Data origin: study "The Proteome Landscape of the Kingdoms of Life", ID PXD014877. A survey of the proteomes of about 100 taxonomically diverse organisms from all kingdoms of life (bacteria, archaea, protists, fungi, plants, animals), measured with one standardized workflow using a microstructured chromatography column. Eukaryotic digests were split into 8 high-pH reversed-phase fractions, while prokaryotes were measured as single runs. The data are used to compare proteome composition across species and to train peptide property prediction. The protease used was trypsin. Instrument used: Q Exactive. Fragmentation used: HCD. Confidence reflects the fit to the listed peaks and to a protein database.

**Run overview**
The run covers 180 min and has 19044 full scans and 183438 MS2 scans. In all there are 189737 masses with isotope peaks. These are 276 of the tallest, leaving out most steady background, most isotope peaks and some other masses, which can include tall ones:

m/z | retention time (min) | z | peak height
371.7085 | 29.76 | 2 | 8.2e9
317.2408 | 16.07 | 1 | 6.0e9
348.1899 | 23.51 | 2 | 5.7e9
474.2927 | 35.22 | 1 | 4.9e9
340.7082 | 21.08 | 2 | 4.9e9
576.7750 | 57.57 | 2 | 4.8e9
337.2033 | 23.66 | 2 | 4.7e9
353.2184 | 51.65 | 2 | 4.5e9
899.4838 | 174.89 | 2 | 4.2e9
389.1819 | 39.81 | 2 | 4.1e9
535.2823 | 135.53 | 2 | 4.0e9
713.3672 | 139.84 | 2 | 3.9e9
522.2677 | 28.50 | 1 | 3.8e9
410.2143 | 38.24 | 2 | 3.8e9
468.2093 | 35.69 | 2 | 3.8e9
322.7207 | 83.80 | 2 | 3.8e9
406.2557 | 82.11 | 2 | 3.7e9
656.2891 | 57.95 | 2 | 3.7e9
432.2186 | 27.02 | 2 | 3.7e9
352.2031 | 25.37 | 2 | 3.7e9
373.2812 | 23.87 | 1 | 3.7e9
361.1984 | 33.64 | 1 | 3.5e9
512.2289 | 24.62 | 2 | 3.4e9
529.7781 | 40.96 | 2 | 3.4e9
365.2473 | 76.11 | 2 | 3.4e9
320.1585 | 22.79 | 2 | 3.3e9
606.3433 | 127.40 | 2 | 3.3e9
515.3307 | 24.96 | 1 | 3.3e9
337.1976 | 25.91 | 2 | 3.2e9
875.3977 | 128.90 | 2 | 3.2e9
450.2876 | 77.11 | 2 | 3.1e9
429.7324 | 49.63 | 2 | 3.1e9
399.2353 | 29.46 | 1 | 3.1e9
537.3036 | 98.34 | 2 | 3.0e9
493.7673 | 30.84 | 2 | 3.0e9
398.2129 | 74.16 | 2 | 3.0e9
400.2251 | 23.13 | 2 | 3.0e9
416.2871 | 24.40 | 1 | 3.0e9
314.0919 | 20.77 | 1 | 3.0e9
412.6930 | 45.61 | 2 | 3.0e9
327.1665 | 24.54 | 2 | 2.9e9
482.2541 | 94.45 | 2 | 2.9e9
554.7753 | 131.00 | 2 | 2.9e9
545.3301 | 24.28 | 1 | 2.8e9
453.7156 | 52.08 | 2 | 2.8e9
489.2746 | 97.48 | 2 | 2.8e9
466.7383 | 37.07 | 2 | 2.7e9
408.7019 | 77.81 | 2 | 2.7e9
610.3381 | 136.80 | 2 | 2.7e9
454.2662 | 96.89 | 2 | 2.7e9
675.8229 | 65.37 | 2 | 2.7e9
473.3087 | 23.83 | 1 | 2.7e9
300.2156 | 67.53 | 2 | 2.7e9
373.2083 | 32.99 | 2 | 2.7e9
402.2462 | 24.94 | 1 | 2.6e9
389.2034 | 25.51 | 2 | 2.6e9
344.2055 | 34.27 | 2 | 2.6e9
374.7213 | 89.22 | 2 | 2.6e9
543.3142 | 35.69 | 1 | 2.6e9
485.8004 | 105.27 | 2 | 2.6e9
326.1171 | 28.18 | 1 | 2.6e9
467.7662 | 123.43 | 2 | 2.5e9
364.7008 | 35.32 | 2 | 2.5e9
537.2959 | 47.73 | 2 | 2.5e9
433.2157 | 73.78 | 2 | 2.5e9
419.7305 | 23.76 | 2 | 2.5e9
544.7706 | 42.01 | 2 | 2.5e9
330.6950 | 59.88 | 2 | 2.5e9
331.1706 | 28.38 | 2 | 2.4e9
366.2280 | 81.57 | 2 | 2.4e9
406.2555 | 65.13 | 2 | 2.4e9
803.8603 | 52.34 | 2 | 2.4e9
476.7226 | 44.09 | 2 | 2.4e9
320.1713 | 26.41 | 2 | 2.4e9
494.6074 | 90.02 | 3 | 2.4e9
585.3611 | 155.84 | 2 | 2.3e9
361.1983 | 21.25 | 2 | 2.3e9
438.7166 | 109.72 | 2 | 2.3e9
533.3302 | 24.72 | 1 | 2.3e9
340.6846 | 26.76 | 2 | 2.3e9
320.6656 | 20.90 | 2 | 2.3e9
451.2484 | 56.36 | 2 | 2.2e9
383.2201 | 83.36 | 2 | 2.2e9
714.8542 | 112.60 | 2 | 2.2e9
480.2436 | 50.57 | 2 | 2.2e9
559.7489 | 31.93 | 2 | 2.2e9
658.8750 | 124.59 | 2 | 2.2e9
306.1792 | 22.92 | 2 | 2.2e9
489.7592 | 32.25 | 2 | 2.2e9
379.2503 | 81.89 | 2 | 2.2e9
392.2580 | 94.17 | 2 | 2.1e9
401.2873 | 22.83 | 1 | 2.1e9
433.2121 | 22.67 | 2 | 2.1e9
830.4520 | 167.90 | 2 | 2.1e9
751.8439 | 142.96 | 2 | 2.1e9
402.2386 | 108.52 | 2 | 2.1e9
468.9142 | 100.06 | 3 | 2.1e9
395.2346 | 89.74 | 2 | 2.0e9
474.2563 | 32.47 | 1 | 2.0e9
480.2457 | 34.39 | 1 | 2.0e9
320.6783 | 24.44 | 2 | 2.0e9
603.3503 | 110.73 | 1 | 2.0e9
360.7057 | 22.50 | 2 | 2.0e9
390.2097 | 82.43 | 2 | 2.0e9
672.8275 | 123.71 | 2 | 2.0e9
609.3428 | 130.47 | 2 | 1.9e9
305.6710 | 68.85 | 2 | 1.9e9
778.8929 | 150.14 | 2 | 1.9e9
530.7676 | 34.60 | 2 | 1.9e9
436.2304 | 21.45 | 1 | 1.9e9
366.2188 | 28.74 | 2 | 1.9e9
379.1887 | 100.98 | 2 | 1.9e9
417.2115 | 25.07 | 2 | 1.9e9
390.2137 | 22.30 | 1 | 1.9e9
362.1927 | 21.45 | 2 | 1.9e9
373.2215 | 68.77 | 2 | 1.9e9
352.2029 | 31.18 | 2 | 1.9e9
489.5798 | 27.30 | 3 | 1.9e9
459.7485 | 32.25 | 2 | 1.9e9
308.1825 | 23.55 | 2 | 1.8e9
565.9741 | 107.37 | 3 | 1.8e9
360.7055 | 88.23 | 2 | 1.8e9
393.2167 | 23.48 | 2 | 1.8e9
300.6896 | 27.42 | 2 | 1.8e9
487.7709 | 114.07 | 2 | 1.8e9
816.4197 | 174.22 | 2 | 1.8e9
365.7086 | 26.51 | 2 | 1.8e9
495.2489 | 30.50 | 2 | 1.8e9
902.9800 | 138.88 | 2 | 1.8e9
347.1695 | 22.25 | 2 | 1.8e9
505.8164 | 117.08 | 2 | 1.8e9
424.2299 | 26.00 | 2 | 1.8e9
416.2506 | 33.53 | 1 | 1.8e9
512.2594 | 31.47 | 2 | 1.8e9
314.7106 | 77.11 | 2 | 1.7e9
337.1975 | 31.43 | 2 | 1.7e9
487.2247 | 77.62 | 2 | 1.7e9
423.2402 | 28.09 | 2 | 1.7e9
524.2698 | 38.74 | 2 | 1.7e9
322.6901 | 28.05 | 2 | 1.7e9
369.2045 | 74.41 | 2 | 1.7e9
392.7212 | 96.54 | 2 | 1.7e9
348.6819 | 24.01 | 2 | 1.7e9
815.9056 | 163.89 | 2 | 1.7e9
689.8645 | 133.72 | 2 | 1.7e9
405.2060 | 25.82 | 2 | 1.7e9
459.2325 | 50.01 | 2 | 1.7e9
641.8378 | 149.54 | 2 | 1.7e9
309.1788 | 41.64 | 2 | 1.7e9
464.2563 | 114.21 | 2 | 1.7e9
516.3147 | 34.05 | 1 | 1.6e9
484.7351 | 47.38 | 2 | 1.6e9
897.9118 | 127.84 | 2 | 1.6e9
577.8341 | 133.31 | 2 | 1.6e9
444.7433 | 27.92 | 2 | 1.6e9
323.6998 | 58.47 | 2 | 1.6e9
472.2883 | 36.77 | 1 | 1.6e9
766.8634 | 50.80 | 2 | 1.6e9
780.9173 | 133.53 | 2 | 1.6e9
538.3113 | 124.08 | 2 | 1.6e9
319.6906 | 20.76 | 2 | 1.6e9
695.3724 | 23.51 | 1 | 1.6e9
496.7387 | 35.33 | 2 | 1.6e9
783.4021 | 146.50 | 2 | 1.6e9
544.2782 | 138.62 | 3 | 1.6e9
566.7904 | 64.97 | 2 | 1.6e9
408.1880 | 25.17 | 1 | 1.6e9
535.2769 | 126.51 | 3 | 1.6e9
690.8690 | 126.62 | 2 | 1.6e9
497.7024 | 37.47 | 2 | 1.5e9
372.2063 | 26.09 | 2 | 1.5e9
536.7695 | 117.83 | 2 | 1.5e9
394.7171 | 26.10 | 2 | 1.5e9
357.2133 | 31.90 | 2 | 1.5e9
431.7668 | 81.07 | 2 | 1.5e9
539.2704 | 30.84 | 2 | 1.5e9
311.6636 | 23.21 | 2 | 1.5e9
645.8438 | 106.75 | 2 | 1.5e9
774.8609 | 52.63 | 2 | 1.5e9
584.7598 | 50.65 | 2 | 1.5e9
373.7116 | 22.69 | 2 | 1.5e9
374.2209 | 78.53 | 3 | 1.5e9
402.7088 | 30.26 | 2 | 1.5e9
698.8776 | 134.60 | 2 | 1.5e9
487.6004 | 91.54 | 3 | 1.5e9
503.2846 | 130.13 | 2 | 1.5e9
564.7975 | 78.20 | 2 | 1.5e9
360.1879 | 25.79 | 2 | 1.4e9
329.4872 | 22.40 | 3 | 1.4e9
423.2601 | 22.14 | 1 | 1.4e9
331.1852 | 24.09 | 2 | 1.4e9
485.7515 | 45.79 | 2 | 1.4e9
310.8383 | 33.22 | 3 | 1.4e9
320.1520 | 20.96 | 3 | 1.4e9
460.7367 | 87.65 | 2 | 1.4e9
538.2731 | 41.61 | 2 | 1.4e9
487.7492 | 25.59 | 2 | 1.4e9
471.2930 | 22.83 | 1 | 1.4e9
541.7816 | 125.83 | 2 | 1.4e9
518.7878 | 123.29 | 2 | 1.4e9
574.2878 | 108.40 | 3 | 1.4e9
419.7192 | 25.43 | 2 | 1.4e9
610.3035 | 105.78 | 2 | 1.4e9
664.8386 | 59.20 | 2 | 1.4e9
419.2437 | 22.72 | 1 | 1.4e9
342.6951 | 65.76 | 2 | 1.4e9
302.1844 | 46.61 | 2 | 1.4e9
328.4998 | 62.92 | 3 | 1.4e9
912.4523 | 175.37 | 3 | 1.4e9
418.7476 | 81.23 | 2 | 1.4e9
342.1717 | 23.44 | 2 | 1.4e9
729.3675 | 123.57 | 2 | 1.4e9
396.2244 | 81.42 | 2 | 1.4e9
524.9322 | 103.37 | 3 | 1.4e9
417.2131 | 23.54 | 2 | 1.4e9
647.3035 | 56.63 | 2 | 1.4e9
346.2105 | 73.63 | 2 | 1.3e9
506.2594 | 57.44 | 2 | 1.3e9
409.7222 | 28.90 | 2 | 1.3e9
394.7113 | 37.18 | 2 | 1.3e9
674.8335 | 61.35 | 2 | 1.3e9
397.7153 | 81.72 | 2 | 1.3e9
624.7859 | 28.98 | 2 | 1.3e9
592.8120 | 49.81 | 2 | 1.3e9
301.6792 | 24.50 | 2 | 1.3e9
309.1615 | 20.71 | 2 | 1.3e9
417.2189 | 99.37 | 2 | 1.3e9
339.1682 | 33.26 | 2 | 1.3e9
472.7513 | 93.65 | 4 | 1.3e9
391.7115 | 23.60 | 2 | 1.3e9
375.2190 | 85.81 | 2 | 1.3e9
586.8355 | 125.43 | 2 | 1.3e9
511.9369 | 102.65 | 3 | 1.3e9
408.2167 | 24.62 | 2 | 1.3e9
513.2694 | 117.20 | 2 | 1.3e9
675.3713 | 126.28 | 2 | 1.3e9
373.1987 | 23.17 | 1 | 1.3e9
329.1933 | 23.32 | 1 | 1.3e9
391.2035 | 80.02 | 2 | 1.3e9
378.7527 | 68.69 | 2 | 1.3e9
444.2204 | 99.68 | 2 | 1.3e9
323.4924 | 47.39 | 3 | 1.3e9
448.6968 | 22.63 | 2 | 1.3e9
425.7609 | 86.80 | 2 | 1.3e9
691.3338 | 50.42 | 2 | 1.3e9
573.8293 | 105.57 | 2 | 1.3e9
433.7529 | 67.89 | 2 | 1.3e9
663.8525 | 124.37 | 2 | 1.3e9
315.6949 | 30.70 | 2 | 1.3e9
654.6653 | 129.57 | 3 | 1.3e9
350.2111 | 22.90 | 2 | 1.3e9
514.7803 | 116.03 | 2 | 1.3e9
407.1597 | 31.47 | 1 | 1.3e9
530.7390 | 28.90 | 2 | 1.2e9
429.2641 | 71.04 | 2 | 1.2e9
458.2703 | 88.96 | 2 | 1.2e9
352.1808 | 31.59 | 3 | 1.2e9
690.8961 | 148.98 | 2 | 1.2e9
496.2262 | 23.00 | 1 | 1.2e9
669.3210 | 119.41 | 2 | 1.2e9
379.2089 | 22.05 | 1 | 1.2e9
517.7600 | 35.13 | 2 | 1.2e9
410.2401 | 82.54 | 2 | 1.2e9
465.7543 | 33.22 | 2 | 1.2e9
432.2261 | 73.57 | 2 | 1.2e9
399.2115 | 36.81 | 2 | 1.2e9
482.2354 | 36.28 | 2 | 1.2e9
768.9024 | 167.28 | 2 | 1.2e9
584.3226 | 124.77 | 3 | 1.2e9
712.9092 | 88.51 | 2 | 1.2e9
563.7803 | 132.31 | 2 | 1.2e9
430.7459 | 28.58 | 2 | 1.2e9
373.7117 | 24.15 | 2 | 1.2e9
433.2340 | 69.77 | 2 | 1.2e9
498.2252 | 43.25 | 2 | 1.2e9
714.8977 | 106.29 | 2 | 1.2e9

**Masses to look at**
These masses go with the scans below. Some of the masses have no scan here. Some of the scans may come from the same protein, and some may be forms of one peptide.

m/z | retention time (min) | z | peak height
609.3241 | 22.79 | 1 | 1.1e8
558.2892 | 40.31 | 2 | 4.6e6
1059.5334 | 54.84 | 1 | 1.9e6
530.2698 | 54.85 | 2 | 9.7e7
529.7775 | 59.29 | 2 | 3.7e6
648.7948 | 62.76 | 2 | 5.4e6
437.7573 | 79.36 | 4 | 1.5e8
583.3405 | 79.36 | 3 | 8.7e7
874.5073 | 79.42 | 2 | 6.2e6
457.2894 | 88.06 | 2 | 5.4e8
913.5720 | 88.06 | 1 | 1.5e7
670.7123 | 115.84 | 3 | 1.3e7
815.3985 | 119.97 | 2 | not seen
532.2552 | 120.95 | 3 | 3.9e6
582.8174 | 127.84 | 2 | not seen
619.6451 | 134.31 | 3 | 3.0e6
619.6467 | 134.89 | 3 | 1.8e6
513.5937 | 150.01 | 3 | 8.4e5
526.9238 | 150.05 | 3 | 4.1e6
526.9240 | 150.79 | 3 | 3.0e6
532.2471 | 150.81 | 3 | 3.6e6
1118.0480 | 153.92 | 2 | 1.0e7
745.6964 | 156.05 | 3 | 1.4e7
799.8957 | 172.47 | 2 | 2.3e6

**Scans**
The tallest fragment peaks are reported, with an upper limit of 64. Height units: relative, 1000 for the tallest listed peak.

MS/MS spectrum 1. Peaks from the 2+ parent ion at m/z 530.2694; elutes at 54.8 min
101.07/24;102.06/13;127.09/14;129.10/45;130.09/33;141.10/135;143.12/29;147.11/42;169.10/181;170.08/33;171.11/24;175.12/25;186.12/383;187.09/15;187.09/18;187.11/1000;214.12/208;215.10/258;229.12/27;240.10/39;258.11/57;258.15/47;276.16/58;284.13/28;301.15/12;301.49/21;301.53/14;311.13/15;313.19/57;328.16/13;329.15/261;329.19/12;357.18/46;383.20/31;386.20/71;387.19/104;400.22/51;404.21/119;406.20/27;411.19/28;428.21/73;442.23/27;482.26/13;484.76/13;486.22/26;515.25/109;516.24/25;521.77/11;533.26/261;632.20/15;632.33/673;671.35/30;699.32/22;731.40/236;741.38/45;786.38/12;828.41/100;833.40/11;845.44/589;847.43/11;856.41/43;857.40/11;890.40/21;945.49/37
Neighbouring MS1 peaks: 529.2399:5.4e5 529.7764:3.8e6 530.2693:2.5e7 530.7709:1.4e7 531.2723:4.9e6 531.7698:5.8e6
Candidate: N(+0.98)VNVVEQEK (strong)
Marked peaks: a(2) = 187.11; y(5) = 632.33; y(7) = 845.44; internal-VN-CO = 186.12; b(3) = 329.15; y(4) = 533.26; b(2) = 215.10; y(6) = 731.40; internal-VN = 214.12; y(3) = 404.21; y(4)-H2O = 515.25; y(3)-NH3 = 387.19; y(7)-NH3 = 828.41; b(4) = 428.21; y(3)-H2O = 386.20; y(2) = 276.16; internal-VNV = 313.19; internal-EQ = 258.11; a(4) = 400.22; y(2)-H2O = 258.15; internal-VEQ = 357.18; y(1)-H2O = 129.10; y(1) = 147.11; internal-EQ-H2O = 240.10; y(1)-NH3 = 130.09; b(4)-NH3 = 411.19; internal-NVVE = 442.23; internal-VE = 229.12; internal-VEQE = 486.22; imm Q = 101.07; b(3)-H2O = 311.13; imm E = 102.06; a(3) = 301.15

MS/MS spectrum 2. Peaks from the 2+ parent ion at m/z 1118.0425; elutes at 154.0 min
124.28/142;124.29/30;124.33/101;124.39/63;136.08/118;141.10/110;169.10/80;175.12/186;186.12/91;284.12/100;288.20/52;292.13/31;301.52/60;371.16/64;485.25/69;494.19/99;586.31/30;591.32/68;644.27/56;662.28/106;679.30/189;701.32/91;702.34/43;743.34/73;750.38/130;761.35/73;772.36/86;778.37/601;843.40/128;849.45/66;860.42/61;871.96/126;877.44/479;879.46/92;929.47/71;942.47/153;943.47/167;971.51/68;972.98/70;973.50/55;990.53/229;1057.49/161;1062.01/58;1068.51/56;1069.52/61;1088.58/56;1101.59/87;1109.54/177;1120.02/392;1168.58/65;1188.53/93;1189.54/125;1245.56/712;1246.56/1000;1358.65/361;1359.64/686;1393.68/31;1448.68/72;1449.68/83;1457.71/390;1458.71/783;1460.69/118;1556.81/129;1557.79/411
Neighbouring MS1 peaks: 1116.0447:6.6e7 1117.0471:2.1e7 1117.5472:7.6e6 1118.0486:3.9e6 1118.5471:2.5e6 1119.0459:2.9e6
Candidate: AGYSDK(+57.02)VVIGMDVAASEFYR (moderate)
Marked peaks: y(11) M+1 = 1246.56; y(11) = 1245.56; b(7) = 778.37; b(8) = 877.44; y(13) = 1457.71; y(12) = 1358.65; b(9) = 990.53; b(6) = 679.30; y(1) = 175.12; p-NH3²⁺ = 1109.54; y(8) M+1 = 943.47; y(9) = 1057.49; y(8) = 942.47; a(7) = 750.38; y(7) = 843.40; y(10) M+1 = 1189.54; imm Y = 136.08; b(6)-NH3 = 662.28; b(5) = 494.19; y(10) = 1188.53; y(5) = 701.32; y(6) = 772.36; b(7)-NH3 = 761.35; y(3) = 485.25; a(8) = 849.45; b(8)-NH3 = 860.42; b(9)-NH3 = 973.50; b(3) = 292.13

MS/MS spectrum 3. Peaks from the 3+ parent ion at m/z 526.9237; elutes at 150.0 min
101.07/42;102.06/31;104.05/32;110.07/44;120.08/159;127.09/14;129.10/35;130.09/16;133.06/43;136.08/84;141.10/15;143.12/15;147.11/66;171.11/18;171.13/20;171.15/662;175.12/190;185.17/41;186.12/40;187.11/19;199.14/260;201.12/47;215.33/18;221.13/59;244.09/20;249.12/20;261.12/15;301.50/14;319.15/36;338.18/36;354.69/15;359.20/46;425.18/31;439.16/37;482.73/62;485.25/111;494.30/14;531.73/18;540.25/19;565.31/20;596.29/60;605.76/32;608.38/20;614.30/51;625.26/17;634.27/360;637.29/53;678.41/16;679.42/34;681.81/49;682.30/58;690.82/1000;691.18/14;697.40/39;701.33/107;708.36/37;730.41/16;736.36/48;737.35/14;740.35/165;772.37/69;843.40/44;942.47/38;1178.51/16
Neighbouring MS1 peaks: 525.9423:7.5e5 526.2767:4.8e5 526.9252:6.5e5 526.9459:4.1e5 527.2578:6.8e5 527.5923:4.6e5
Candidate: VVIGMDVAASEFYR plus a sodium ion in place of a proton (+21.982 Da), site not determined (strong)
Marked peaks: y(12)²⁺ = 690.82; a(2) = 171.15; y(11)²⁺ = 634.27; b(2) = 199.14; y(1) = 175.12; y(13)²⁺ = 740.35; imm F = 120.08; y(3) = 485.25; y(5) = 701.33; imm Y = 136.08; y(6) = 772.37; y(4)-H2O = 596.29; y(12)-NH3²⁺ = 682.30; y(4) = 614.30; y(12)-H2O²⁺ = 681.81; b(7) = 736.36; y(7) = 843.40; y(8) = 942.47; internal-IGMD(+21.98) = 439.16; y(2) = 338.18; y(10)²⁺ = 605.76; imm M = 104.05; imm E = 102.06; y(9)²⁺ = 540.25; internal-IG = 171.11; y(9)-NH3²⁺ = 531.73; internal-IG-CO = 143.12

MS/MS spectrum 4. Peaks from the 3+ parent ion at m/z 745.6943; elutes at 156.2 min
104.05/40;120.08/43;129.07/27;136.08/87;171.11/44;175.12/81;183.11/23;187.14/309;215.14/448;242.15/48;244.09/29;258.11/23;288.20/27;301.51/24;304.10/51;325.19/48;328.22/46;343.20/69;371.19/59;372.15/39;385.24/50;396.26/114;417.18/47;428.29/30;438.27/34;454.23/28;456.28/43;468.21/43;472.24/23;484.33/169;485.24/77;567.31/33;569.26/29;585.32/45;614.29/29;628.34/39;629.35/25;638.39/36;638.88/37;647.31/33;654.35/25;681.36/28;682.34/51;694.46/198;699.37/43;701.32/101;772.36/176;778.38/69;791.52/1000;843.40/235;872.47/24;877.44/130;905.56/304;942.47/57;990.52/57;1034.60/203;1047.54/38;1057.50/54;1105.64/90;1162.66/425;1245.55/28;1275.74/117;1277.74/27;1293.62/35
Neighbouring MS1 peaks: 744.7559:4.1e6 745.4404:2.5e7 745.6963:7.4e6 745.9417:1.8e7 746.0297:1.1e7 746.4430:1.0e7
Relative to scan 3, the neutral mass is about 656.31 Da heavier. The peaks in common include that scan's y(1), y(4), y(5), y(6), y(7) and y(8).
Candidate: AGYSDK(+57.02)VVIGMDVAASEFYR (moderate)
Marked peaks: y(7) = 843.40; y(6) = 772.36; b(8) = 877.44; y(5) = 701.32; imm Y = 136.08; y(1) = 175.12; b(7) = 778.38; y(8) = 942.47; b(9) = 990.52; y(9) = 1057.50; internal-GMD = 304.10; internal-VAA = 242.15; internal-IGMD = 417.18; imm F = 120.08; imm M = 104.05; b(10) = 1047.54; b(12) = 1293.62; b(12)²⁺ = 647.31; y(4) = 614.29; y(11) = 1245.55; b(2) = 129.07

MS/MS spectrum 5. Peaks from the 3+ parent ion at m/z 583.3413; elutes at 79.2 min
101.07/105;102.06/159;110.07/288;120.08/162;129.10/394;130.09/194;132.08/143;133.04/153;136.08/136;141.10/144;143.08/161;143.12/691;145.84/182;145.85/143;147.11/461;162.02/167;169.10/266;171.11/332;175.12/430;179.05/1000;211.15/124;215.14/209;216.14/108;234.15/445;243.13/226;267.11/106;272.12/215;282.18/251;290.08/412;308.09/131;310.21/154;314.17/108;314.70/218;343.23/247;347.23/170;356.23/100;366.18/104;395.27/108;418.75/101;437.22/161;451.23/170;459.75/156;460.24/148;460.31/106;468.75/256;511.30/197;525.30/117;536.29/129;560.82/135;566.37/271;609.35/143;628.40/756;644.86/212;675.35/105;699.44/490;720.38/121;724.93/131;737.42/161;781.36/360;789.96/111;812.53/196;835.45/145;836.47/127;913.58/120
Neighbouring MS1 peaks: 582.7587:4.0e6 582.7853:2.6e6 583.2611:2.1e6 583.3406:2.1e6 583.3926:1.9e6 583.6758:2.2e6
Candidate: AVEHVNK(+57.02)TIAPALISK (moderate)
Marked peaks: y(6) = 628.40; a(2) = 143.12; y(7) = 699.44; y(1) = 147.11; y(2) = 234.15; y(1)-H2O = 129.10; b(2) = 171.11; imm H = 110.07; internal-AP = 169.10; b(8)²⁺ = 468.75; internal-IAP = 282.18; y(6)²⁺ = 314.70; b(12)²⁺ = 644.86; internal-TI = 215.14; y(8) = 812.53; y(1)-NH3 = 130.09; y(3) = 347.23; b(4) = 437.22; imm E = 102.06; b(8)-H2O²⁺ = 459.75; b(8)-NH3²⁺ = 460.24; b(7) = 835.45; internal-AP-CO = 141.10; b(10)²⁺ = 560.82; y(13)²⁺ = 724.93; b(5) = 536.29; y(9) = 913.58; b(9)²⁺ = 525.30; y(2)-H2O = 216.14; internal-PALI = 395.27; internal-EH = 267.11; y(4) = 460.31; internal-VEH = 366.18

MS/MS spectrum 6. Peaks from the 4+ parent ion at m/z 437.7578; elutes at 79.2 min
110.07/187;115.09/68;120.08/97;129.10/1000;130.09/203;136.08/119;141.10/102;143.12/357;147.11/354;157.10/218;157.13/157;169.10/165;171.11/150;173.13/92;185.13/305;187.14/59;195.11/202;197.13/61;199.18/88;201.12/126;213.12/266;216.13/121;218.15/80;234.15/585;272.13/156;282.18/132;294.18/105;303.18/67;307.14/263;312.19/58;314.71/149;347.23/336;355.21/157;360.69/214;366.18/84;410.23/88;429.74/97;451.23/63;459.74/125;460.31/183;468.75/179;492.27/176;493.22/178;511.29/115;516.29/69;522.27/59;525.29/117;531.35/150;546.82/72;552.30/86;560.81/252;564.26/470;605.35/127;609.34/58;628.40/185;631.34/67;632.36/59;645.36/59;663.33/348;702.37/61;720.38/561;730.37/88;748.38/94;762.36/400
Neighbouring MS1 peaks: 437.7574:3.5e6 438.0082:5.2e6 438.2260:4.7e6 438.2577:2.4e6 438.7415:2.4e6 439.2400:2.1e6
Candidate: AVEHVNK(+57.02)TIAPALISK (weak); else AVEH(+57.02)VNKTIAPALISK (very weak); else AVE(+57.02)HVNKTIAPALISK (very weak)
Marked peaks (best match): y(1)-H2O = 129.10; y(2) = 234.15; a(2) = 143.12; y(1) = 147.11; y(3) = 347.23; b(10)²⁺ = 560.81; y(1)-NH3 = 130.09; imm H = 110.07; y(6) = 628.40; y(4) = 460.31; b(8)²⁺ = 468.75; y(5) = 531.35; b(2) = 171.11; y(6)²⁺ = 314.71; internal-IAP = 282.18; b(8)-H2O²⁺ = 459.74; y(2)-H2O = 216.13; b(9)²⁺ = 525.29; b(10)-NH3²⁺ = 552.30; internal-VEH = 366.18; b(9)-H2O²⁺ = 516.29; b(11)²⁺ = 609.34

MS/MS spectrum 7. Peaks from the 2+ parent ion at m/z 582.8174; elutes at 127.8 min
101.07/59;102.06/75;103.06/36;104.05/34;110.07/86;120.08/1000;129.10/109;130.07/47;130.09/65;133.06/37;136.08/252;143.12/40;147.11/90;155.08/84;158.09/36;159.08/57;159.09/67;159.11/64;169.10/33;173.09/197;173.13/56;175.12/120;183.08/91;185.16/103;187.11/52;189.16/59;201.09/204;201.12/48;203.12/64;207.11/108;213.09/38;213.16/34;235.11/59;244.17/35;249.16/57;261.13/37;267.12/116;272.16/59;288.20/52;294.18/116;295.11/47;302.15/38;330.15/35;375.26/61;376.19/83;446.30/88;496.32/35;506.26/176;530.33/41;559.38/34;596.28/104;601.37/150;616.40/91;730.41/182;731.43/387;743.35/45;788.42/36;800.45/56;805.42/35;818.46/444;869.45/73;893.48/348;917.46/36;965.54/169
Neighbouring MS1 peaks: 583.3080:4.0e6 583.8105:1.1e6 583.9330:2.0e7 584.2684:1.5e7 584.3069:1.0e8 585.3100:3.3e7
Candidate: TGIYEALELR (very strong)
Marked peaks: y(7) = 893.48; imm Y = 136.08; y(6) = 730.41; y(5) = 601.37; y(1) = 175.12; imm E = 102.06; b(3) = 272.16; b(2) = 159.08; y(2) = 288.20; y(4) = 530.33; y(1)-NH3 = 158.09; a(3) = 244.17

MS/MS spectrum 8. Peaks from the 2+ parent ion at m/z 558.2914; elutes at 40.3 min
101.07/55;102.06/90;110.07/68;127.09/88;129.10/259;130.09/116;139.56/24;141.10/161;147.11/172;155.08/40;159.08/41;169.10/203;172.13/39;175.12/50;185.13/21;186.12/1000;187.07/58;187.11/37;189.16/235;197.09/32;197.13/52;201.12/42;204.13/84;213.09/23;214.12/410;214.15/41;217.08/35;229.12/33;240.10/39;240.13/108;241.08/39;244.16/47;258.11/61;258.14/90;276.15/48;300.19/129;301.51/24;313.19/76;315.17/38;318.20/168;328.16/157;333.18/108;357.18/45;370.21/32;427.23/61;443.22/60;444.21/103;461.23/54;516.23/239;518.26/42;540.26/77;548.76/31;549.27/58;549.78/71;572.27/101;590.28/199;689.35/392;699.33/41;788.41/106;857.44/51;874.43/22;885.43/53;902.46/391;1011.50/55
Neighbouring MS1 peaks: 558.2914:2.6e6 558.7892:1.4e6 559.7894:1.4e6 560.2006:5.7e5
Candidate: NVNVVEQE(+57.02)K (very weak); else NVNVVEQEK(+57.02) (very weak)
Marked peaks (best match): a(2) = 186.12; b(2) = 214.12; y(5) = 689.35; y(7) = 902.46; y(1)-H2O = 129.10; y(4) = 590.28; y(1) = 147.11; b(3) = 328.16; y(1)-NH3 = 130.09; y(2) = 333.18; y(6) = 788.41; y(3)-NH3 = 444.21; y(4)-H2O = 572.27; imm E = 102.06; internal-VNV = 313.19; p-NH3²⁺ = 549.78; internal-EQ = 258.11; b(4) = 427.23; y(3)-H2O = 443.22; imm Q = 101.07; y(3) = 461.23; y(7)-NH3 = 885.43; internal-VEQ = 357.18; internal-VE-CO = 201.12; internal-EQ-H2O = 240.10; y(2)-H2O = 315.17; internal-VE = 229.12; b(2)-NH3 = 197.09

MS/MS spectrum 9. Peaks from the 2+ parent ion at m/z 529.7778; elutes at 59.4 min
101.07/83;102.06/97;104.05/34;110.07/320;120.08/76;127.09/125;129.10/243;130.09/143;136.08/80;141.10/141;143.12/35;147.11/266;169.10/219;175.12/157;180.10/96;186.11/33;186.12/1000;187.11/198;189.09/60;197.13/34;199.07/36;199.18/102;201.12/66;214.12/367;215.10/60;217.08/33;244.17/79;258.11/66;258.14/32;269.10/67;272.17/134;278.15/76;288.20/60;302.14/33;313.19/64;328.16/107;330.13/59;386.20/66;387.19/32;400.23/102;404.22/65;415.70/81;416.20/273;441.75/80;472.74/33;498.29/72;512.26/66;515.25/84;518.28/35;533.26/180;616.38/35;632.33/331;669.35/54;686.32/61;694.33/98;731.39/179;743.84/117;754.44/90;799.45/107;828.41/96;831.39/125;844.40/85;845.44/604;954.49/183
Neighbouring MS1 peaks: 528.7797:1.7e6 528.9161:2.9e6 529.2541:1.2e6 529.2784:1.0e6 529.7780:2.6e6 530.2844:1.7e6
Relative to scan 1, this peptide measures about 0.98 Da lighter. The peaks in common include that scan's y(1), y(3), y(4), y(5), y(6) and y(7). Shifted by that mass: scan 1's b(2) to 214.12, b(3) to 328.16.
Candidate: NVNVVEQEK (very strong)
Marked peaks: a(2) = 186.12; y(7) = 845.44; b(2) = 214.12; y(5) = 632.33; y(1) = 147.11; y(1)-H2O = 129.10; y(4) = 533.26; y(6) = 731.39; y(1)-NH3 = 130.09; b(3) = 328.16; imm E = 102.06; y(7)-NH3 = 828.41; y(4)-H2O = 515.25; imm Q = 101.07; internal-EQ = 258.11; y(3)-H2O = 386.20; y(3) = 404.22; internal-VNV = 313.19; y(2)-H2O = 258.14; y(3)-NH3 = 387.19

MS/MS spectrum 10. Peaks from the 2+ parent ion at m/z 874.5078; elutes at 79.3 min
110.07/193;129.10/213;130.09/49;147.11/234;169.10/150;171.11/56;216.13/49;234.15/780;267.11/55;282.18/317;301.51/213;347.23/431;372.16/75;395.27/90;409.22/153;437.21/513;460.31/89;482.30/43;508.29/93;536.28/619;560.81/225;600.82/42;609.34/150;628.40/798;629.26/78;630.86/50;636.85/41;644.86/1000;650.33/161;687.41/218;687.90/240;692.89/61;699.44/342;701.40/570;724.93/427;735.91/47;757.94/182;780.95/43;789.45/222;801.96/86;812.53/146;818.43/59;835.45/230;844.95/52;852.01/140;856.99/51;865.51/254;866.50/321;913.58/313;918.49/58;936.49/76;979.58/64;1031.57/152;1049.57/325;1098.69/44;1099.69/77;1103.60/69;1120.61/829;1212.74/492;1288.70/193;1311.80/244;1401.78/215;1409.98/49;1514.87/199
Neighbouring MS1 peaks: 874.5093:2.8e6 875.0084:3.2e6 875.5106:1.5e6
Candidate: AVEHVNK(+57.02)TIAPALISK (strong)
Marked peaks: b(12)²⁺ = 644.86; b(10) = 1120.61; y(6) = 628.40; y(2) = 234.15; b(5) = 536.28; b(13)²⁺ = 701.40; b(4) = 437.21; y(11) = 1212.74; y(3) = 347.23; y(13)²⁺ = 724.93; y(7) = 699.44; b(9) = 1049.57; internal-IAP = 282.18; y(9) = 913.58; p-H2O²⁺ = 865.51; y(12) = 1311.80; y(1) = 147.11; b(7) = 835.45; b(10)²⁺ = 560.81; y(14)²⁺ = 789.45; b(13) = 1401.78; y(1)-H2O = 129.10; b(14) = 1514.87; imm H = 110.07; b(12) = 1288.70; b(14)²⁺ = 757.94; b(6) = 650.33; a(4) = 409.22; b(9)-H2O = 1031.57; internal-AP = 169.10; b(11)²⁺ = 609.34; y(8) = 812.53; a(5) = 508.29; internal-PALI = 395.27; y(4) = 460.31; b(8) = 936.49; b(10)-NH3 = 1103.60; b(13)-NH3²⁺ = 692.89; b(7)-NH3 = 818.43; b(8)-H2O = 918.49; b(2) = 171.11; internal-EH = 267.11; y(1)-NH3 = 130.09; y(2)-H2O = 216.13; y(10) = 1098.69; y(14)-NH3²⁺ = 780.95; internal-PALIS = 482.30; b(11)-NH3²⁺ = 600.82

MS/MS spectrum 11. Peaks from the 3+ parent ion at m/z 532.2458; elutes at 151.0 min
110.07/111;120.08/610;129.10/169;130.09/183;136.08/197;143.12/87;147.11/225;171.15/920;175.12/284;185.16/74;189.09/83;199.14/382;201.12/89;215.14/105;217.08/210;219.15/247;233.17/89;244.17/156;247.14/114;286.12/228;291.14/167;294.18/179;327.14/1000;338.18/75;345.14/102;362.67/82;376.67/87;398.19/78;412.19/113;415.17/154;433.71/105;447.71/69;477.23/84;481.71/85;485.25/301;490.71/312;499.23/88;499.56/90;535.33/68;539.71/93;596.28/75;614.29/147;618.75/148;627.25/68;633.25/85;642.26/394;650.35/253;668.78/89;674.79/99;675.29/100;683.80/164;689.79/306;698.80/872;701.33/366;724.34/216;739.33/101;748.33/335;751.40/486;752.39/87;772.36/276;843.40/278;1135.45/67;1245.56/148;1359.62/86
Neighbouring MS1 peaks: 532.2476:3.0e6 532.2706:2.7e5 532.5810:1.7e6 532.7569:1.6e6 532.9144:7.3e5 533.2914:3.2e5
Relative to scan 3, the neutral mass is about 15.97 Da heavier. The peaks in common include scan 3's b(2), y(1), y(2), y(3), y(4), y(5), y(6) and y(7). Shifted by that mass, divided by the ion's charge: that scan's y(11)²⁺ to 642.26, y(12)²⁺ to 698.80, y(13)²⁺ to 748.33.
Candidate: VVIGMDVAASEFYR and a calcium ion in place of two protons (+37.947 Da), position not fixed by the fragments (strong)
Marked peaks: a(2) = 171.15; y(12)²⁺ = 698.80; imm F = 120.08; y(11)²⁺ = 642.26; b(2) = 199.14; y(5) = 701.33; y(13)²⁺ = 748.33; y(12)-H2O²⁺ = 689.79; y(3) = 485.25; y(1) = 175.12; y(7) = 843.40; y(6) = 772.36; internal-SE = 217.08; imm Y = 136.08; y(4) = 614.29; y(13)-H2O²⁺ = 739.33; y(9)-NH3²⁺ = 539.71; y(13)³⁺ M+1 = 499.56; y(13)³⁺ = 499.23; y(11)-H2O²⁺ = 633.25; internal-SE-CO = 189.09; y(2) = 338.18; y(4)-H2O = 596.28

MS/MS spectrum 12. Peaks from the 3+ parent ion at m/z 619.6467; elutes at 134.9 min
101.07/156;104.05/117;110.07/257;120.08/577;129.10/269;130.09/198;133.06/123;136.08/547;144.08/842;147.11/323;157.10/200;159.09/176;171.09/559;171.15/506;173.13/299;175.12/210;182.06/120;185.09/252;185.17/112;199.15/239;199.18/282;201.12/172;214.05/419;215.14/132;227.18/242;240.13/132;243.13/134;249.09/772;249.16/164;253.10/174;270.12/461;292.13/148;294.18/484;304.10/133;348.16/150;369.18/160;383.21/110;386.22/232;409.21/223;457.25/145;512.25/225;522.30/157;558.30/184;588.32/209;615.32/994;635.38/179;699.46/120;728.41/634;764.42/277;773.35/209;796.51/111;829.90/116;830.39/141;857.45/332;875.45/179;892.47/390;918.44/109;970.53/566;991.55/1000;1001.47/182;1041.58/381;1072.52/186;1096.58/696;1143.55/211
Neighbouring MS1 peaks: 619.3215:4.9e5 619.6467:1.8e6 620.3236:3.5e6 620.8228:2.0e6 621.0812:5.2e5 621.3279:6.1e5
Compared with scan 11, this peptide measures about 262.20 Da heavier. The peaks in common include that scan's b(2). Moved by the same mass, divided by the ion's charge: that scan's y(11)²⁺ to 773.35 (y(14)²⁺ here), y(12)²⁺ to 829.90 (y(15)²⁺ here).
Candidate: VVIGMDVAASEFYRDGK (strong)
Marked peaks: b(6) = 615.32; imm F = 120.08; imm Y = 136.08; a(2) = 171.15; y(1) = 147.11; y(1)-H2O = 129.10; b(2) = 199.15; y(10) = 1143.55; y(14)²⁺ = 773.35; y(1)-NH3 = 130.09; y(8) = 1001.47; y(4)-H2O = 457.25; internal-GMD = 304.10; imm M = 104.05; y(15)²⁺ = 829.90

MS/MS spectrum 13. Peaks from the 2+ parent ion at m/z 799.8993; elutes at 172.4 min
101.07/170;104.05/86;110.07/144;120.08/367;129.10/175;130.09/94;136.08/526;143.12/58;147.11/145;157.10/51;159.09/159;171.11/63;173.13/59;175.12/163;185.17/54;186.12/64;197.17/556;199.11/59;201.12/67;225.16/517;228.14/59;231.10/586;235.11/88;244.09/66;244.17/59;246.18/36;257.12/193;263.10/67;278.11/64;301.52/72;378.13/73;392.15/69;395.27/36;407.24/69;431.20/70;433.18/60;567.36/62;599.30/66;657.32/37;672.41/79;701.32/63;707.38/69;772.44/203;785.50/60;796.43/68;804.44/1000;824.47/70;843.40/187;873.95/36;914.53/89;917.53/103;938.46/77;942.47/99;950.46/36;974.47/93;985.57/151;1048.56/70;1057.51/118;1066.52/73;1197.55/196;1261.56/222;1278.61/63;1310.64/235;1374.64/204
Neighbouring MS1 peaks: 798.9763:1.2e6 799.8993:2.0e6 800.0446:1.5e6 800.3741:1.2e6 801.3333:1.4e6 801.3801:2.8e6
Against scan 11, the neutral mass is about 4.07 Da heavier. Shared peaks include that scan's y(1), y(5) and y(7).
Candidate: (+26.02)-VVIGM(+15.99)DVAASEFYR (moderate)
Marked peaks: a(2) = 197.17; imm Y = 136.08; b(2) = 225.16; imm F = 120.08; y(12)-CH4SO = 1310.64; y(11) = 1261.56; y(12) = 1374.64; y(11)-CH4SO = 1197.55; y(7) = 843.40; y(1) = 175.12; y(9) = 1057.51; y(8) = 942.47; imm M = 104.05; y(5) = 701.32; internal-IGM(+15.99)D = 433.18; b(4) = 395.27

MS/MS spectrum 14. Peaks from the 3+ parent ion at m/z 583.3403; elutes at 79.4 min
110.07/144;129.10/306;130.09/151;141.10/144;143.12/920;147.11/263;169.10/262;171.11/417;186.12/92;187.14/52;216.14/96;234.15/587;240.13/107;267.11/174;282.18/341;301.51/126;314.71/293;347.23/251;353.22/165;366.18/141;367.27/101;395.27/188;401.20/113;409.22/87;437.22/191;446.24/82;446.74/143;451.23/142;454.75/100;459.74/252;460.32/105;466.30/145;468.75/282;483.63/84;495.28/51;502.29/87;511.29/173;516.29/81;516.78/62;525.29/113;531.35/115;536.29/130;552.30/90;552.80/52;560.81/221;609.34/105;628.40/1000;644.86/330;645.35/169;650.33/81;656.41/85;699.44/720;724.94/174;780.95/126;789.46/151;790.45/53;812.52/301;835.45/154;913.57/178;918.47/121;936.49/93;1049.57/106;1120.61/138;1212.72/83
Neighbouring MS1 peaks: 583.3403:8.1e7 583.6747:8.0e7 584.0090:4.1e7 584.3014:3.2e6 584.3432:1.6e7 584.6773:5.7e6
The same neutral mass as scan 10, at another charge and at about the same time. The peaks in common include scan 10's y(4), y(6), y(7), y(8), y(9), y(11), y(13)²⁺ and y(14)²⁺.
Candidate: AVEHVNK(+57.02)TIAPALISK (strong)
Marked peaks: y(6) = 628.40; a(2) = 143.12; y(7) = 699.44; y(2) = 234.15; b(2) = 171.11; internal-IAP = 282.18; b(12)²⁺ = 644.86; y(1)-H2O = 129.10; y(8) = 812.52; y(6)²⁺ = 314.71; b(8)²⁺ = 468.75; y(1) = 147.11; internal-AP = 169.10; b(8)-H2O²⁺ = 459.74; y(3) = 347.23; b(10)²⁺ = 560.81; b(4) = 437.22; internal-PALI = 395.27; y(9) = 913.57; y(13)²⁺ = 724.94; internal-EH = 267.11; internal-IAPA = 353.22; b(7) = 835.45; y(14)²⁺ = 789.46; y(1)-NH3 = 130.09; imm H = 110.07; internal-AP-CO = 141.10; internal-VEH = 366.18; b(10) = 1120.61; b(5) = 536.29; y(14)-NH3²⁺ = 780.95; b(8)-H2O = 918.47; y(5) = 531.35; b(9)²⁺ = 525.29; internal-APA = 240.13; b(9) = 1049.57; y(4) = 460.32; b(11)²⁺ = 609.34; y(2)-H2O = 216.14; b(8) = 936.49; b(10)-NH3²⁺ = 552.30; b(7)-H2O²⁺ = 409.22; y(12)²⁺ = 656.41; y(13)³⁺ = 483.63; y(11) = 1212.72; b(6) = 650.33; b(9)-H2O²⁺ = 516.29; b(9)-NH3²⁺ = 516.78

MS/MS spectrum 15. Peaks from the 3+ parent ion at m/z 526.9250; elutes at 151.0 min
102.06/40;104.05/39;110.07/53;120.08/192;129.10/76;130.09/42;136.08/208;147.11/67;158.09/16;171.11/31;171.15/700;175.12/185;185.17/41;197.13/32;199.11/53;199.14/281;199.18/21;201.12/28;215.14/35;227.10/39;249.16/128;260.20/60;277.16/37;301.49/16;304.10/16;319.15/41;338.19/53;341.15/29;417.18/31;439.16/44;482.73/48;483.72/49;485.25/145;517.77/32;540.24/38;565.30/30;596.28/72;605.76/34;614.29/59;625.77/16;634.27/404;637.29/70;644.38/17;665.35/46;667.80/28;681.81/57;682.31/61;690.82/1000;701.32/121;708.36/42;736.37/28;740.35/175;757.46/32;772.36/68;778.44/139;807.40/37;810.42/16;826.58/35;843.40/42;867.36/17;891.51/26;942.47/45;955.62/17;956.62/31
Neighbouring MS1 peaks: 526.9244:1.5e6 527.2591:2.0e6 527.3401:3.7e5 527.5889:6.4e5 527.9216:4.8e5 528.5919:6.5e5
The same precursor as scan 3. Shared peaks include that scan's y(6), y(7), y(8), y(9)²⁺, y(10)²⁺, y(11)²⁺, y(12)²⁺ and y(13)²⁺.
Candidate: VVIGMDVAASEFYR and a sodium ion in place of a proton (+21.982 Da), position not fixed by the fragments (strong)
Marked peaks: y(12)²⁺ = 690.82; a(2) = 171.15; y(11)²⁺ = 634.27; b(2) = 199.14; imm Y = 136.08; imm F = 120.08; y(1) = 175.12; y(13)²⁺ = 740.35; y(3) = 485.25; y(5) = 701.32; y(4)-H2O = 596.28; b(6) = 637.29; y(6) = 772.36; y(12)-NH3²⁺ = 682.31; y(4) = 614.29; y(12)-H2O²⁺ = 681.81; y(2) = 338.19; y(8) = 942.47; internal-IGMD(+21.98) = 439.16; y(7) = 843.40; imm E = 102.06; imm M = 104.05; y(9)²⁺ = 540.24; b(8) = 807.40; y(10)²⁺ = 605.76; internal-IG = 171.11; b(7) = 736.37; y(11)-NH3²⁺ = 625.77; y(1)-NH3 = 158.09

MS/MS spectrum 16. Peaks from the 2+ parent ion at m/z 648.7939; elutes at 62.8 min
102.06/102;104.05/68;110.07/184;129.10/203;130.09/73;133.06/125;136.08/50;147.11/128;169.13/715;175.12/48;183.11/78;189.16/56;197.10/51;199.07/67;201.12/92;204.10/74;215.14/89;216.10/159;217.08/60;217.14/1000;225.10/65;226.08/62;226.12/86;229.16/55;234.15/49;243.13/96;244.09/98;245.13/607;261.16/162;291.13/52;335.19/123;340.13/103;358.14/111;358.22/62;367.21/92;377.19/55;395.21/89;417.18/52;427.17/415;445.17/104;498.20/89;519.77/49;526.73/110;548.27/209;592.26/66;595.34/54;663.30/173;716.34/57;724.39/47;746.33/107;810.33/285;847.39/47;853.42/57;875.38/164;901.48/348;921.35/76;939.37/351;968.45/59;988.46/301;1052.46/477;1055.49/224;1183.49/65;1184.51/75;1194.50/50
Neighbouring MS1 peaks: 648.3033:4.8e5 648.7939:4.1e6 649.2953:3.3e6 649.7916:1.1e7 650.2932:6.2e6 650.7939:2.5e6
Candidate: LMLEM(+15.99)DGTENK (weak); else LMIEM(+15.99)DGTENK (weak)
Marked peaks (best match): a(2) = 217.14; b(2) = 245.13; y(9) = 1052.46; y(8) = 939.37; y(9)-CH4SO = 988.46; y(7) = 810.33; y(5) = 548.27; y(1)-H2O = 129.10; y(6) = 663.30; y(8)-CH4SO = 875.38; y(2) = 261.16; y(1) = 147.11; y(9)²⁺ = 526.73; y(7)-CH4SO = 746.33; imm E = 102.06; internal-LE = 243.13; internal-LE-CO = 215.14; y(1)-NH3 = 130.09; imm M = 104.05; y(10) = 1183.49; b(3) = 358.22
Likely co-fragmented peptide: NESDEEFITSK (2+, m/z 649.79): y(2) = 234.15; b(2) = 244.09; y(3) = 335.19; y(5) = 595.34; y(6) = 724.39; y(8) = 968.45; y(9) = 1055.49

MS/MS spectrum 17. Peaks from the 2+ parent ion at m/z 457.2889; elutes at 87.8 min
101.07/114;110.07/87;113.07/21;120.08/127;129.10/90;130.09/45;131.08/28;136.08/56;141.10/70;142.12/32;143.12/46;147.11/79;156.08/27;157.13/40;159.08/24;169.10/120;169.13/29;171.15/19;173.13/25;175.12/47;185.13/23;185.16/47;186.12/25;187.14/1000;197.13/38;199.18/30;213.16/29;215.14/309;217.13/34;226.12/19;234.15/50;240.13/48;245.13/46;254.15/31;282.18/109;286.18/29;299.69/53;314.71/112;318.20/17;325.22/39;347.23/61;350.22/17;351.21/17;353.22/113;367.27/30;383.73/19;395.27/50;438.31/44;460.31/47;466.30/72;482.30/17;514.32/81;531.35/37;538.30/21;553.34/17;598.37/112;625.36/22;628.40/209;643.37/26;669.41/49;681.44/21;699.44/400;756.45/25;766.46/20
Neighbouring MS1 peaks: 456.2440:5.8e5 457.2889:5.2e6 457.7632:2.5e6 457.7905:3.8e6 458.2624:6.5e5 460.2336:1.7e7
Compared with scan 14, this peptide measures about 834.44 Da lighter. Recurring here: that scan's y(1), y(2), y(3), y(4), y(5), y(6), y(6)²⁺ and y(7). Shifted by that mass: scan 14's b(9) to 215.14 (b(2) here), b(10) to 286.18 (b(3) here).
Candidate: TIAPALISK (very strong)
Marked peaks: a(2) = 187.14; y(7) = 699.44; b(2) = 215.14; y(6) = 628.40; internal-AP = 169.10; internal-IAPA = 353.22; y(6)²⁺ = 314.71; internal-IAP = 282.18; y(1)-H2O = 129.10; y(5)-NH3 = 514.32; y(1) = 147.11; internal-AP-CO = 141.10; y(3) = 347.23; y(2) = 234.15; internal-PALI = 395.27; internal-APA = 240.13; y(4) = 460.31; y(1)-NH3 = 130.09; internal-IA-CO = 157.13; b(2)-H2O = 197.13; y(5) = 531.35; b(3) = 286.18; internal-IA = 185.13; y(7)²⁺ = 350.22; internal-PALIS = 482.30

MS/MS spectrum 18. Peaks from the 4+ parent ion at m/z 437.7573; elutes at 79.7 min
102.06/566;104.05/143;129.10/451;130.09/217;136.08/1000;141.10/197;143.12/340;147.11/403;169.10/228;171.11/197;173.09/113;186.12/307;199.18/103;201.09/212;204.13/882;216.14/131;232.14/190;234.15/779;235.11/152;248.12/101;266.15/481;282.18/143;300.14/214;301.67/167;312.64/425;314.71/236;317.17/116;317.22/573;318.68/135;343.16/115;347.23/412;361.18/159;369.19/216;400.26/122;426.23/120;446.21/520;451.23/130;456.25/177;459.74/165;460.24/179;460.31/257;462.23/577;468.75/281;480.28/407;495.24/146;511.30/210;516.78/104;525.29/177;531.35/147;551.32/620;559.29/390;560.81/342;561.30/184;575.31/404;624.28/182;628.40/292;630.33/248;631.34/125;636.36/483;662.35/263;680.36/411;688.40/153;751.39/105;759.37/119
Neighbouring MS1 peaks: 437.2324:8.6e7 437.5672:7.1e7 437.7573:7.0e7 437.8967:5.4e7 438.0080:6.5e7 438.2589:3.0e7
Candidate: AVEHVNK(+57.02)TIAPALISK (weak); else AVEH(+57.02)VNKTIAPALISK (very weak)
Marked peaks (best match): y(2) = 234.15; imm E = 102.06; y(1)-H2O = 129.10; y(3) = 347.23; y(1) = 147.11; b(10)²⁺ = 560.81; a(2) = 143.12; y(6) = 628.40; b(8)²⁺ = 468.75; y(4) = 460.31; y(6)²⁺ = 314.71; y(1)-NH3 = 130.09; b(2) = 171.11; b(8)-NH3²⁺ = 460.24; b(9)²⁺ = 525.29; b(8)-H2O²⁺ = 459.74; y(5) = 531.35; internal-IAP = 282.18; y(2)-H2O = 216.14; internal-K(+57.02)TI = 400.26; b(9)-NH3²⁺ = 516.78

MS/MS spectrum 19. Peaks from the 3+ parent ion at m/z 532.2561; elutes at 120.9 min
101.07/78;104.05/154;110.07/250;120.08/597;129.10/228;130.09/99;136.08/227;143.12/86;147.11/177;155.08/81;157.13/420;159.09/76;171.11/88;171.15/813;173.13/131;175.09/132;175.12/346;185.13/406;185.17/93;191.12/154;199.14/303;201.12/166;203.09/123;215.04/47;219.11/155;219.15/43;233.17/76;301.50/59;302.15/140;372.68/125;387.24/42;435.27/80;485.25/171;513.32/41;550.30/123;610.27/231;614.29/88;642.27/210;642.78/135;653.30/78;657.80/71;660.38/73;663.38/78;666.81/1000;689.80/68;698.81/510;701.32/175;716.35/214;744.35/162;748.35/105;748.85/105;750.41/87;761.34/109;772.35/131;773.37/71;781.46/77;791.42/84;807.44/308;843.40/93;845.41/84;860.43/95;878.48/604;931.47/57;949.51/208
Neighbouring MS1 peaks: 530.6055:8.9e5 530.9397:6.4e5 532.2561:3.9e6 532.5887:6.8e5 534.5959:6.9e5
Against scan 15, the neutral mass is about 15.99 Da heavier. Shared peaks include that scan's b(2), y(1), y(3), y(4), y(5), y(6) and y(7). Shifted by that mass, divided by the ion's charge: that scan's b(6) to 653.30, y(11)²⁺ to 642.27, y(12)²⁺ to 698.81, y(13)²⁺ to 748.35.
Candidate: VVIGM(+15.99)DVAASEFYR, carrying a sodium ion in place of a proton (+21.982 Da) at an undetermined site (strong)
Marked peaks: y(12)-CH4SO²⁺ = 666.81; a(2) = 171.15; imm F = 120.08; y(12)²⁺ = 698.81; y(1) = 175.12; b(2) = 199.14; y(11)-CH4SO²⁺ = 610.27; imm Y = 136.08; y(13)-CH4SO²⁺ = 716.35; y(11)²⁺ = 642.27; y(5) = 701.32; y(3) = 485.25; imm M = 104.05; y(6) = 772.35; y(13)²⁺ M+1 = 748.85; y(13)²⁺ = 748.35; y(7) = 843.40; y(4) = 614.29; b(6) = 653.30; y(12)-H2O²⁺ = 689.80

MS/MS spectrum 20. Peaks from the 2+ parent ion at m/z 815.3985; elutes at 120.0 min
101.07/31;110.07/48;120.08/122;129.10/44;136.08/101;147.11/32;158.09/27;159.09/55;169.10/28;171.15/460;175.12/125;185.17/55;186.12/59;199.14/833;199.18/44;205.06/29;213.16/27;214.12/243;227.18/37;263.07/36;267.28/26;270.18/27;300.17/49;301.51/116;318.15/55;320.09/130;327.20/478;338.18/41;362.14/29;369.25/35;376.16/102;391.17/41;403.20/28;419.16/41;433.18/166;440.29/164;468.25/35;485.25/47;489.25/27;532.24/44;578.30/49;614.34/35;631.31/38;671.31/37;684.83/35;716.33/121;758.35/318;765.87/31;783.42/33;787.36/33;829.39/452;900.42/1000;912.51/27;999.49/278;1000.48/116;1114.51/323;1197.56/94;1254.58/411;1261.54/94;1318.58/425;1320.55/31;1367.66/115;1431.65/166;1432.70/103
Relative to scan 19, this peptide measures about 35.04 Da heavier. Recurring here: scan 19's b(2), y(1) and y(3). Moved by the same mass, divided by the ion's charge: scan 19's y(12)²⁺ to 716.33, y(13)²⁺ to 765.87.
Candidate: VVIGM(+15.99)DVAASE(+57.02)FYR (strong)
Marked peaks: y(7) = 900.42; b(2) = 199.14; a(2) = 171.15; y(6) = 829.39; y(11) = 1318.58; y(11)-CH4SO = 1254.58; y(9) = 1114.51; y(5) = 758.35; y(8) = 999.49; internal-IGM(+15.99)D = 433.18; y(12) = 1431.65; internal-GM(+15.99)D = 320.09; y(1) = 175.12; imm F = 120.08; y(12)²⁺ = 716.33; y(12)-CH4SO = 1367.66; imm Y = 136.08; y(10)-CH4SO = 1197.56; y(10) = 1261.54; internal-IGM(+15.99) = 318.15; internal-VI-CO = 185.17; y(3) = 485.25; y(2) = 338.18; internal-GM(+15.99)DV = 419.16; b(6) = 631.31; y(4) = 671.31; internal-M(+15.99)D = 263.07; b(4) = 369.25; b(8)-H2O = 783.42; y(13)²⁺ = 765.87; internal-GM(+15.99) = 205.06; internal-M(+15.99)DV = 362.14; y(1)-NH3 = 158.09; internal-VIG = 270.18; internal-VI = 213.16

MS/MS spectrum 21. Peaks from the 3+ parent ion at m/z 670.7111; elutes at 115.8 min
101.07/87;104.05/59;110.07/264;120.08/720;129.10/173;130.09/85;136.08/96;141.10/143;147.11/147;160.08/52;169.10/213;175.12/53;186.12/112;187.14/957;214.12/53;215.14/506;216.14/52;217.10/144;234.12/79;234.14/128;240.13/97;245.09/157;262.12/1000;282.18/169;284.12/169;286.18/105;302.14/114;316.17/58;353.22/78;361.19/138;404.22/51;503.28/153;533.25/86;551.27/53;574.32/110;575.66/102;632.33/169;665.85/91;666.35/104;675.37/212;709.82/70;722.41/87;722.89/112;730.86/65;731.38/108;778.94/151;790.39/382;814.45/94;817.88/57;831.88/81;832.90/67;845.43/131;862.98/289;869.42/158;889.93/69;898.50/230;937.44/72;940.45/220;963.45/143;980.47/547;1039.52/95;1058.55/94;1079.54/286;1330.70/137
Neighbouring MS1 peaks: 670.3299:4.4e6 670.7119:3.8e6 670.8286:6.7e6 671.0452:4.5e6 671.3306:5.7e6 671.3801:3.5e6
Against scan 9, this peptide measures about 951.57 Da heavier. Shared peaks include that scan's y(1), y(3), y(4), y(5) and y(7).
Candidate: TIAPALISK(+57.02)NVNVVEQEK (moderate)
Marked peaks: a(2) = 187.14; b(2) = 215.14; y(15)²⁺ = 862.98; y(16)²⁺ = 898.50; y(1)-H2O = 129.10; y(5) = 632.33; internal-IAP = 282.18; y(13)²⁺ = 778.94; y(1) = 147.11; y(11) = 1330.70; y(7) = 845.43; b(3) = 286.18; y(11)²⁺ M+1 = 666.35; y(15)³⁺ = 575.66; internal-APA = 240.13; y(14)²⁺ = 814.45; y(9) = 1058.55; y(11)²⁺ = 665.85; imm Q = 101.07; y(4) = 533.25; y(1)-NH3 = 130.09; internal-IAPA = 353.22; y(3) = 404.22

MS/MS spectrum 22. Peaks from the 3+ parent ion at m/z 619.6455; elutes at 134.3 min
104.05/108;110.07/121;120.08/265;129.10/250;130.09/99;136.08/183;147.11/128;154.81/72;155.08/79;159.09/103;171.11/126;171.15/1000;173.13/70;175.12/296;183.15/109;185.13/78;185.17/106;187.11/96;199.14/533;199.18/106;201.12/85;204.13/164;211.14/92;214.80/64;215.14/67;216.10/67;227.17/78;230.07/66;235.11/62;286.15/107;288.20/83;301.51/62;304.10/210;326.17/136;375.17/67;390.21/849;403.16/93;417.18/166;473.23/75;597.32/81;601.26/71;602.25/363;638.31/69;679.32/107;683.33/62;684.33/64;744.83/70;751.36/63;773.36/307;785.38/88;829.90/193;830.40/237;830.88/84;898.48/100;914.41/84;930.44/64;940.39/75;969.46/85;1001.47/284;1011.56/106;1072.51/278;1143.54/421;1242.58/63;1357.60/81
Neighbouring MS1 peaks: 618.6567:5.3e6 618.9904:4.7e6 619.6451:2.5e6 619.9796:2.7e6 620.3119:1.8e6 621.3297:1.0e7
The same precursor as scan 12. Recurring here: scan 12's b(2), y(1), y(8), y(10), y(14)²⁺ and y(15)²⁺.
Candidate: VVIGMDVAASEFYRDGK (very strong)
Marked peaks: a(2) = 171.15; b(2) = 199.14; y(10) = 1143.54; y(14)²⁺ = 773.36; y(8) = 1001.47; y(9) = 1072.51; imm F = 120.08; y(1)-H2O = 129.10; y(15)²⁺ M+1 = 830.40; internal-GMD = 304.10; y(15)²⁺ = 829.90; imm Y = 136.08; internal-IGMD = 417.18; y(2) = 204.13; y(1) = 147.11; internal-IG = 171.11; imm M = 104.05; y(12)²⁺ = 679.32; y(1)-NH3 = 130.09; y(2)-NH3 = 187.11

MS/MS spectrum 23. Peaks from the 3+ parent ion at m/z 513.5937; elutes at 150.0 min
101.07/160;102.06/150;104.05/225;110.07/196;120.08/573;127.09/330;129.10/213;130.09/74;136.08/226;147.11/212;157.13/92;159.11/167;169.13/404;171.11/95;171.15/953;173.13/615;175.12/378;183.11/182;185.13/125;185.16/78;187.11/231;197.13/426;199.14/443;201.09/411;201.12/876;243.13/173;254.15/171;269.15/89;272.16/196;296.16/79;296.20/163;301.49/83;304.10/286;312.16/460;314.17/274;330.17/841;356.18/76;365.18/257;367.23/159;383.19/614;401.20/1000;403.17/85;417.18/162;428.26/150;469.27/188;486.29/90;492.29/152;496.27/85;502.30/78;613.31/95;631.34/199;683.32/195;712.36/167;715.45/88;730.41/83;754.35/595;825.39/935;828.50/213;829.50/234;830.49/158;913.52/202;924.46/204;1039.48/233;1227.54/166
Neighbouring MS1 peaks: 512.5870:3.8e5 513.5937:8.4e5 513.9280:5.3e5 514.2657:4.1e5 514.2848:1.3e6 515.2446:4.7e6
Against scan 20, the neutral mass is about 91.02 Da lighter. Shared peaks include scan 20's b(2) and y(1). Moved by the same mass: scan 20's y(11) to 1227.54.
Candidate: VVIGMDVAAS(-18.01)EFYR (weak); else VVIGMDVAASE(-18.01)FYR (very weak)
Marked peaks (best match): a(2) = 171.15; y(7) = 825.39; y(6) = 754.35; imm F = 120.08; b(2) = 199.14; y(1) = 175.12; internal-GMD = 304.10; y(9) = 1039.48; imm Y = 136.08; imm M = 104.05; y(8) = 924.46; y(5) = 683.32; y(11) = 1227.54; internal-IGMD = 417.18; imm E = 102.06; internal-GMDV = 403.17

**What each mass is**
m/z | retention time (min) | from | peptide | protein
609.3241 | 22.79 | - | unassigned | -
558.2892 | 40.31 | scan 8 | NVNVVEQE(+57.02)K (only a guess) | ENO1, if the peptide is right
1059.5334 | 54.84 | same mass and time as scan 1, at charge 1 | N(+0.98)VNVVEQEK | ENO1
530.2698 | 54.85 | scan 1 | N(+0.98)VNVVEQEK | ENO1
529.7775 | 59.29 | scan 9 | NVNVVEQEK | ENO1
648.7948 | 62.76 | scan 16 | LMLEM(+15.99)DGTENK (I or L uncertain) | ENO1 (or a close relative)
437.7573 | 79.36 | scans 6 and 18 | AVEHVNK(+57.02)TIAPALISK (only a guess) | ENO1, if the peptide is right
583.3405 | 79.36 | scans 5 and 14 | AVEHVNK(+57.02)TIAPALISK | ENO1
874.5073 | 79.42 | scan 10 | AVEHVNK(+57.02)TIAPALISK | ENO1
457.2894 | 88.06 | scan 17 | TIAPALISK | ENO1
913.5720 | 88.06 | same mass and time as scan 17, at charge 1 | TIAPALISK | ENO1
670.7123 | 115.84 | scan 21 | TIAPALISK(+57.02)NVNVVEQEK (uncertain) | ENO1, if the peptide is right
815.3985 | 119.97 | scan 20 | VVIGM(+15.99)DVAASE(+57.02)FYR | ENO1 (or a close relative)
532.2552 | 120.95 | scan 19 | VVIGM(+15.99)DVAASEFYR + a sodium ion in place of a proton (+21.982 Da) (site open) | ENO1 (or a close relative)
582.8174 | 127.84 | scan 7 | TGIYEALELR | ENO1 (or a close relative)
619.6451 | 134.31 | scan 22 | VVIGMDVAASEFYRDGK | ENO1
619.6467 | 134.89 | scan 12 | VVIGMDVAASEFYRDGK | ENO1
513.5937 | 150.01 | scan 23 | VVIGMDVAAS(-18.01)EFYR (site uncertain) | ENO1 (or a close relative)
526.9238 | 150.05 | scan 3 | VVIGMDVAASEFYR + a sodium ion in place of a proton (+21.982 Da) (site open) | ENO1 (or a close relative)
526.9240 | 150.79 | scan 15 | VVIGMDVAASEFYR with a sodium ion in place of a proton (+21.982 Da); the site is not settled | ENO1 (or a close relative)
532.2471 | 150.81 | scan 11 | VVIGMDVAASEFYR plus a calcium ion in place of two protons (+37.947 Da), site not determined | ENO1 (or a close relative)
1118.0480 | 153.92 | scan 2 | AGYSDK(+57.02)VVIGMDVAASEFYR (uncertain) | ENO1, if the peptide is right
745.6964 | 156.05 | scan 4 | AGYSDK(+57.02)VVIGMDVAASEFYR (uncertain) | ENO1, if the peptide is right
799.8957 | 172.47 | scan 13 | (+26.02)-VVIGM(+15.99)DVAASEFYR (uncertain) | ENO1 (or a close relative), if the peptide is right

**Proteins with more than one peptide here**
- Scans 1, 3, 7, 9, 10, 11, 12, 14, 15, 16, 17, 19, 20, 22 and 23: 7 peptides of Alpha-enolase (ENO1, P51913). These scans cover residues 41-50, 65-89, 93-103 and 240-256 of its 434 residues. 3 of the peptides could also come from a close relative. Scans 2, 4, 5, 6, 8, 13, 18 and 21 may belong here too.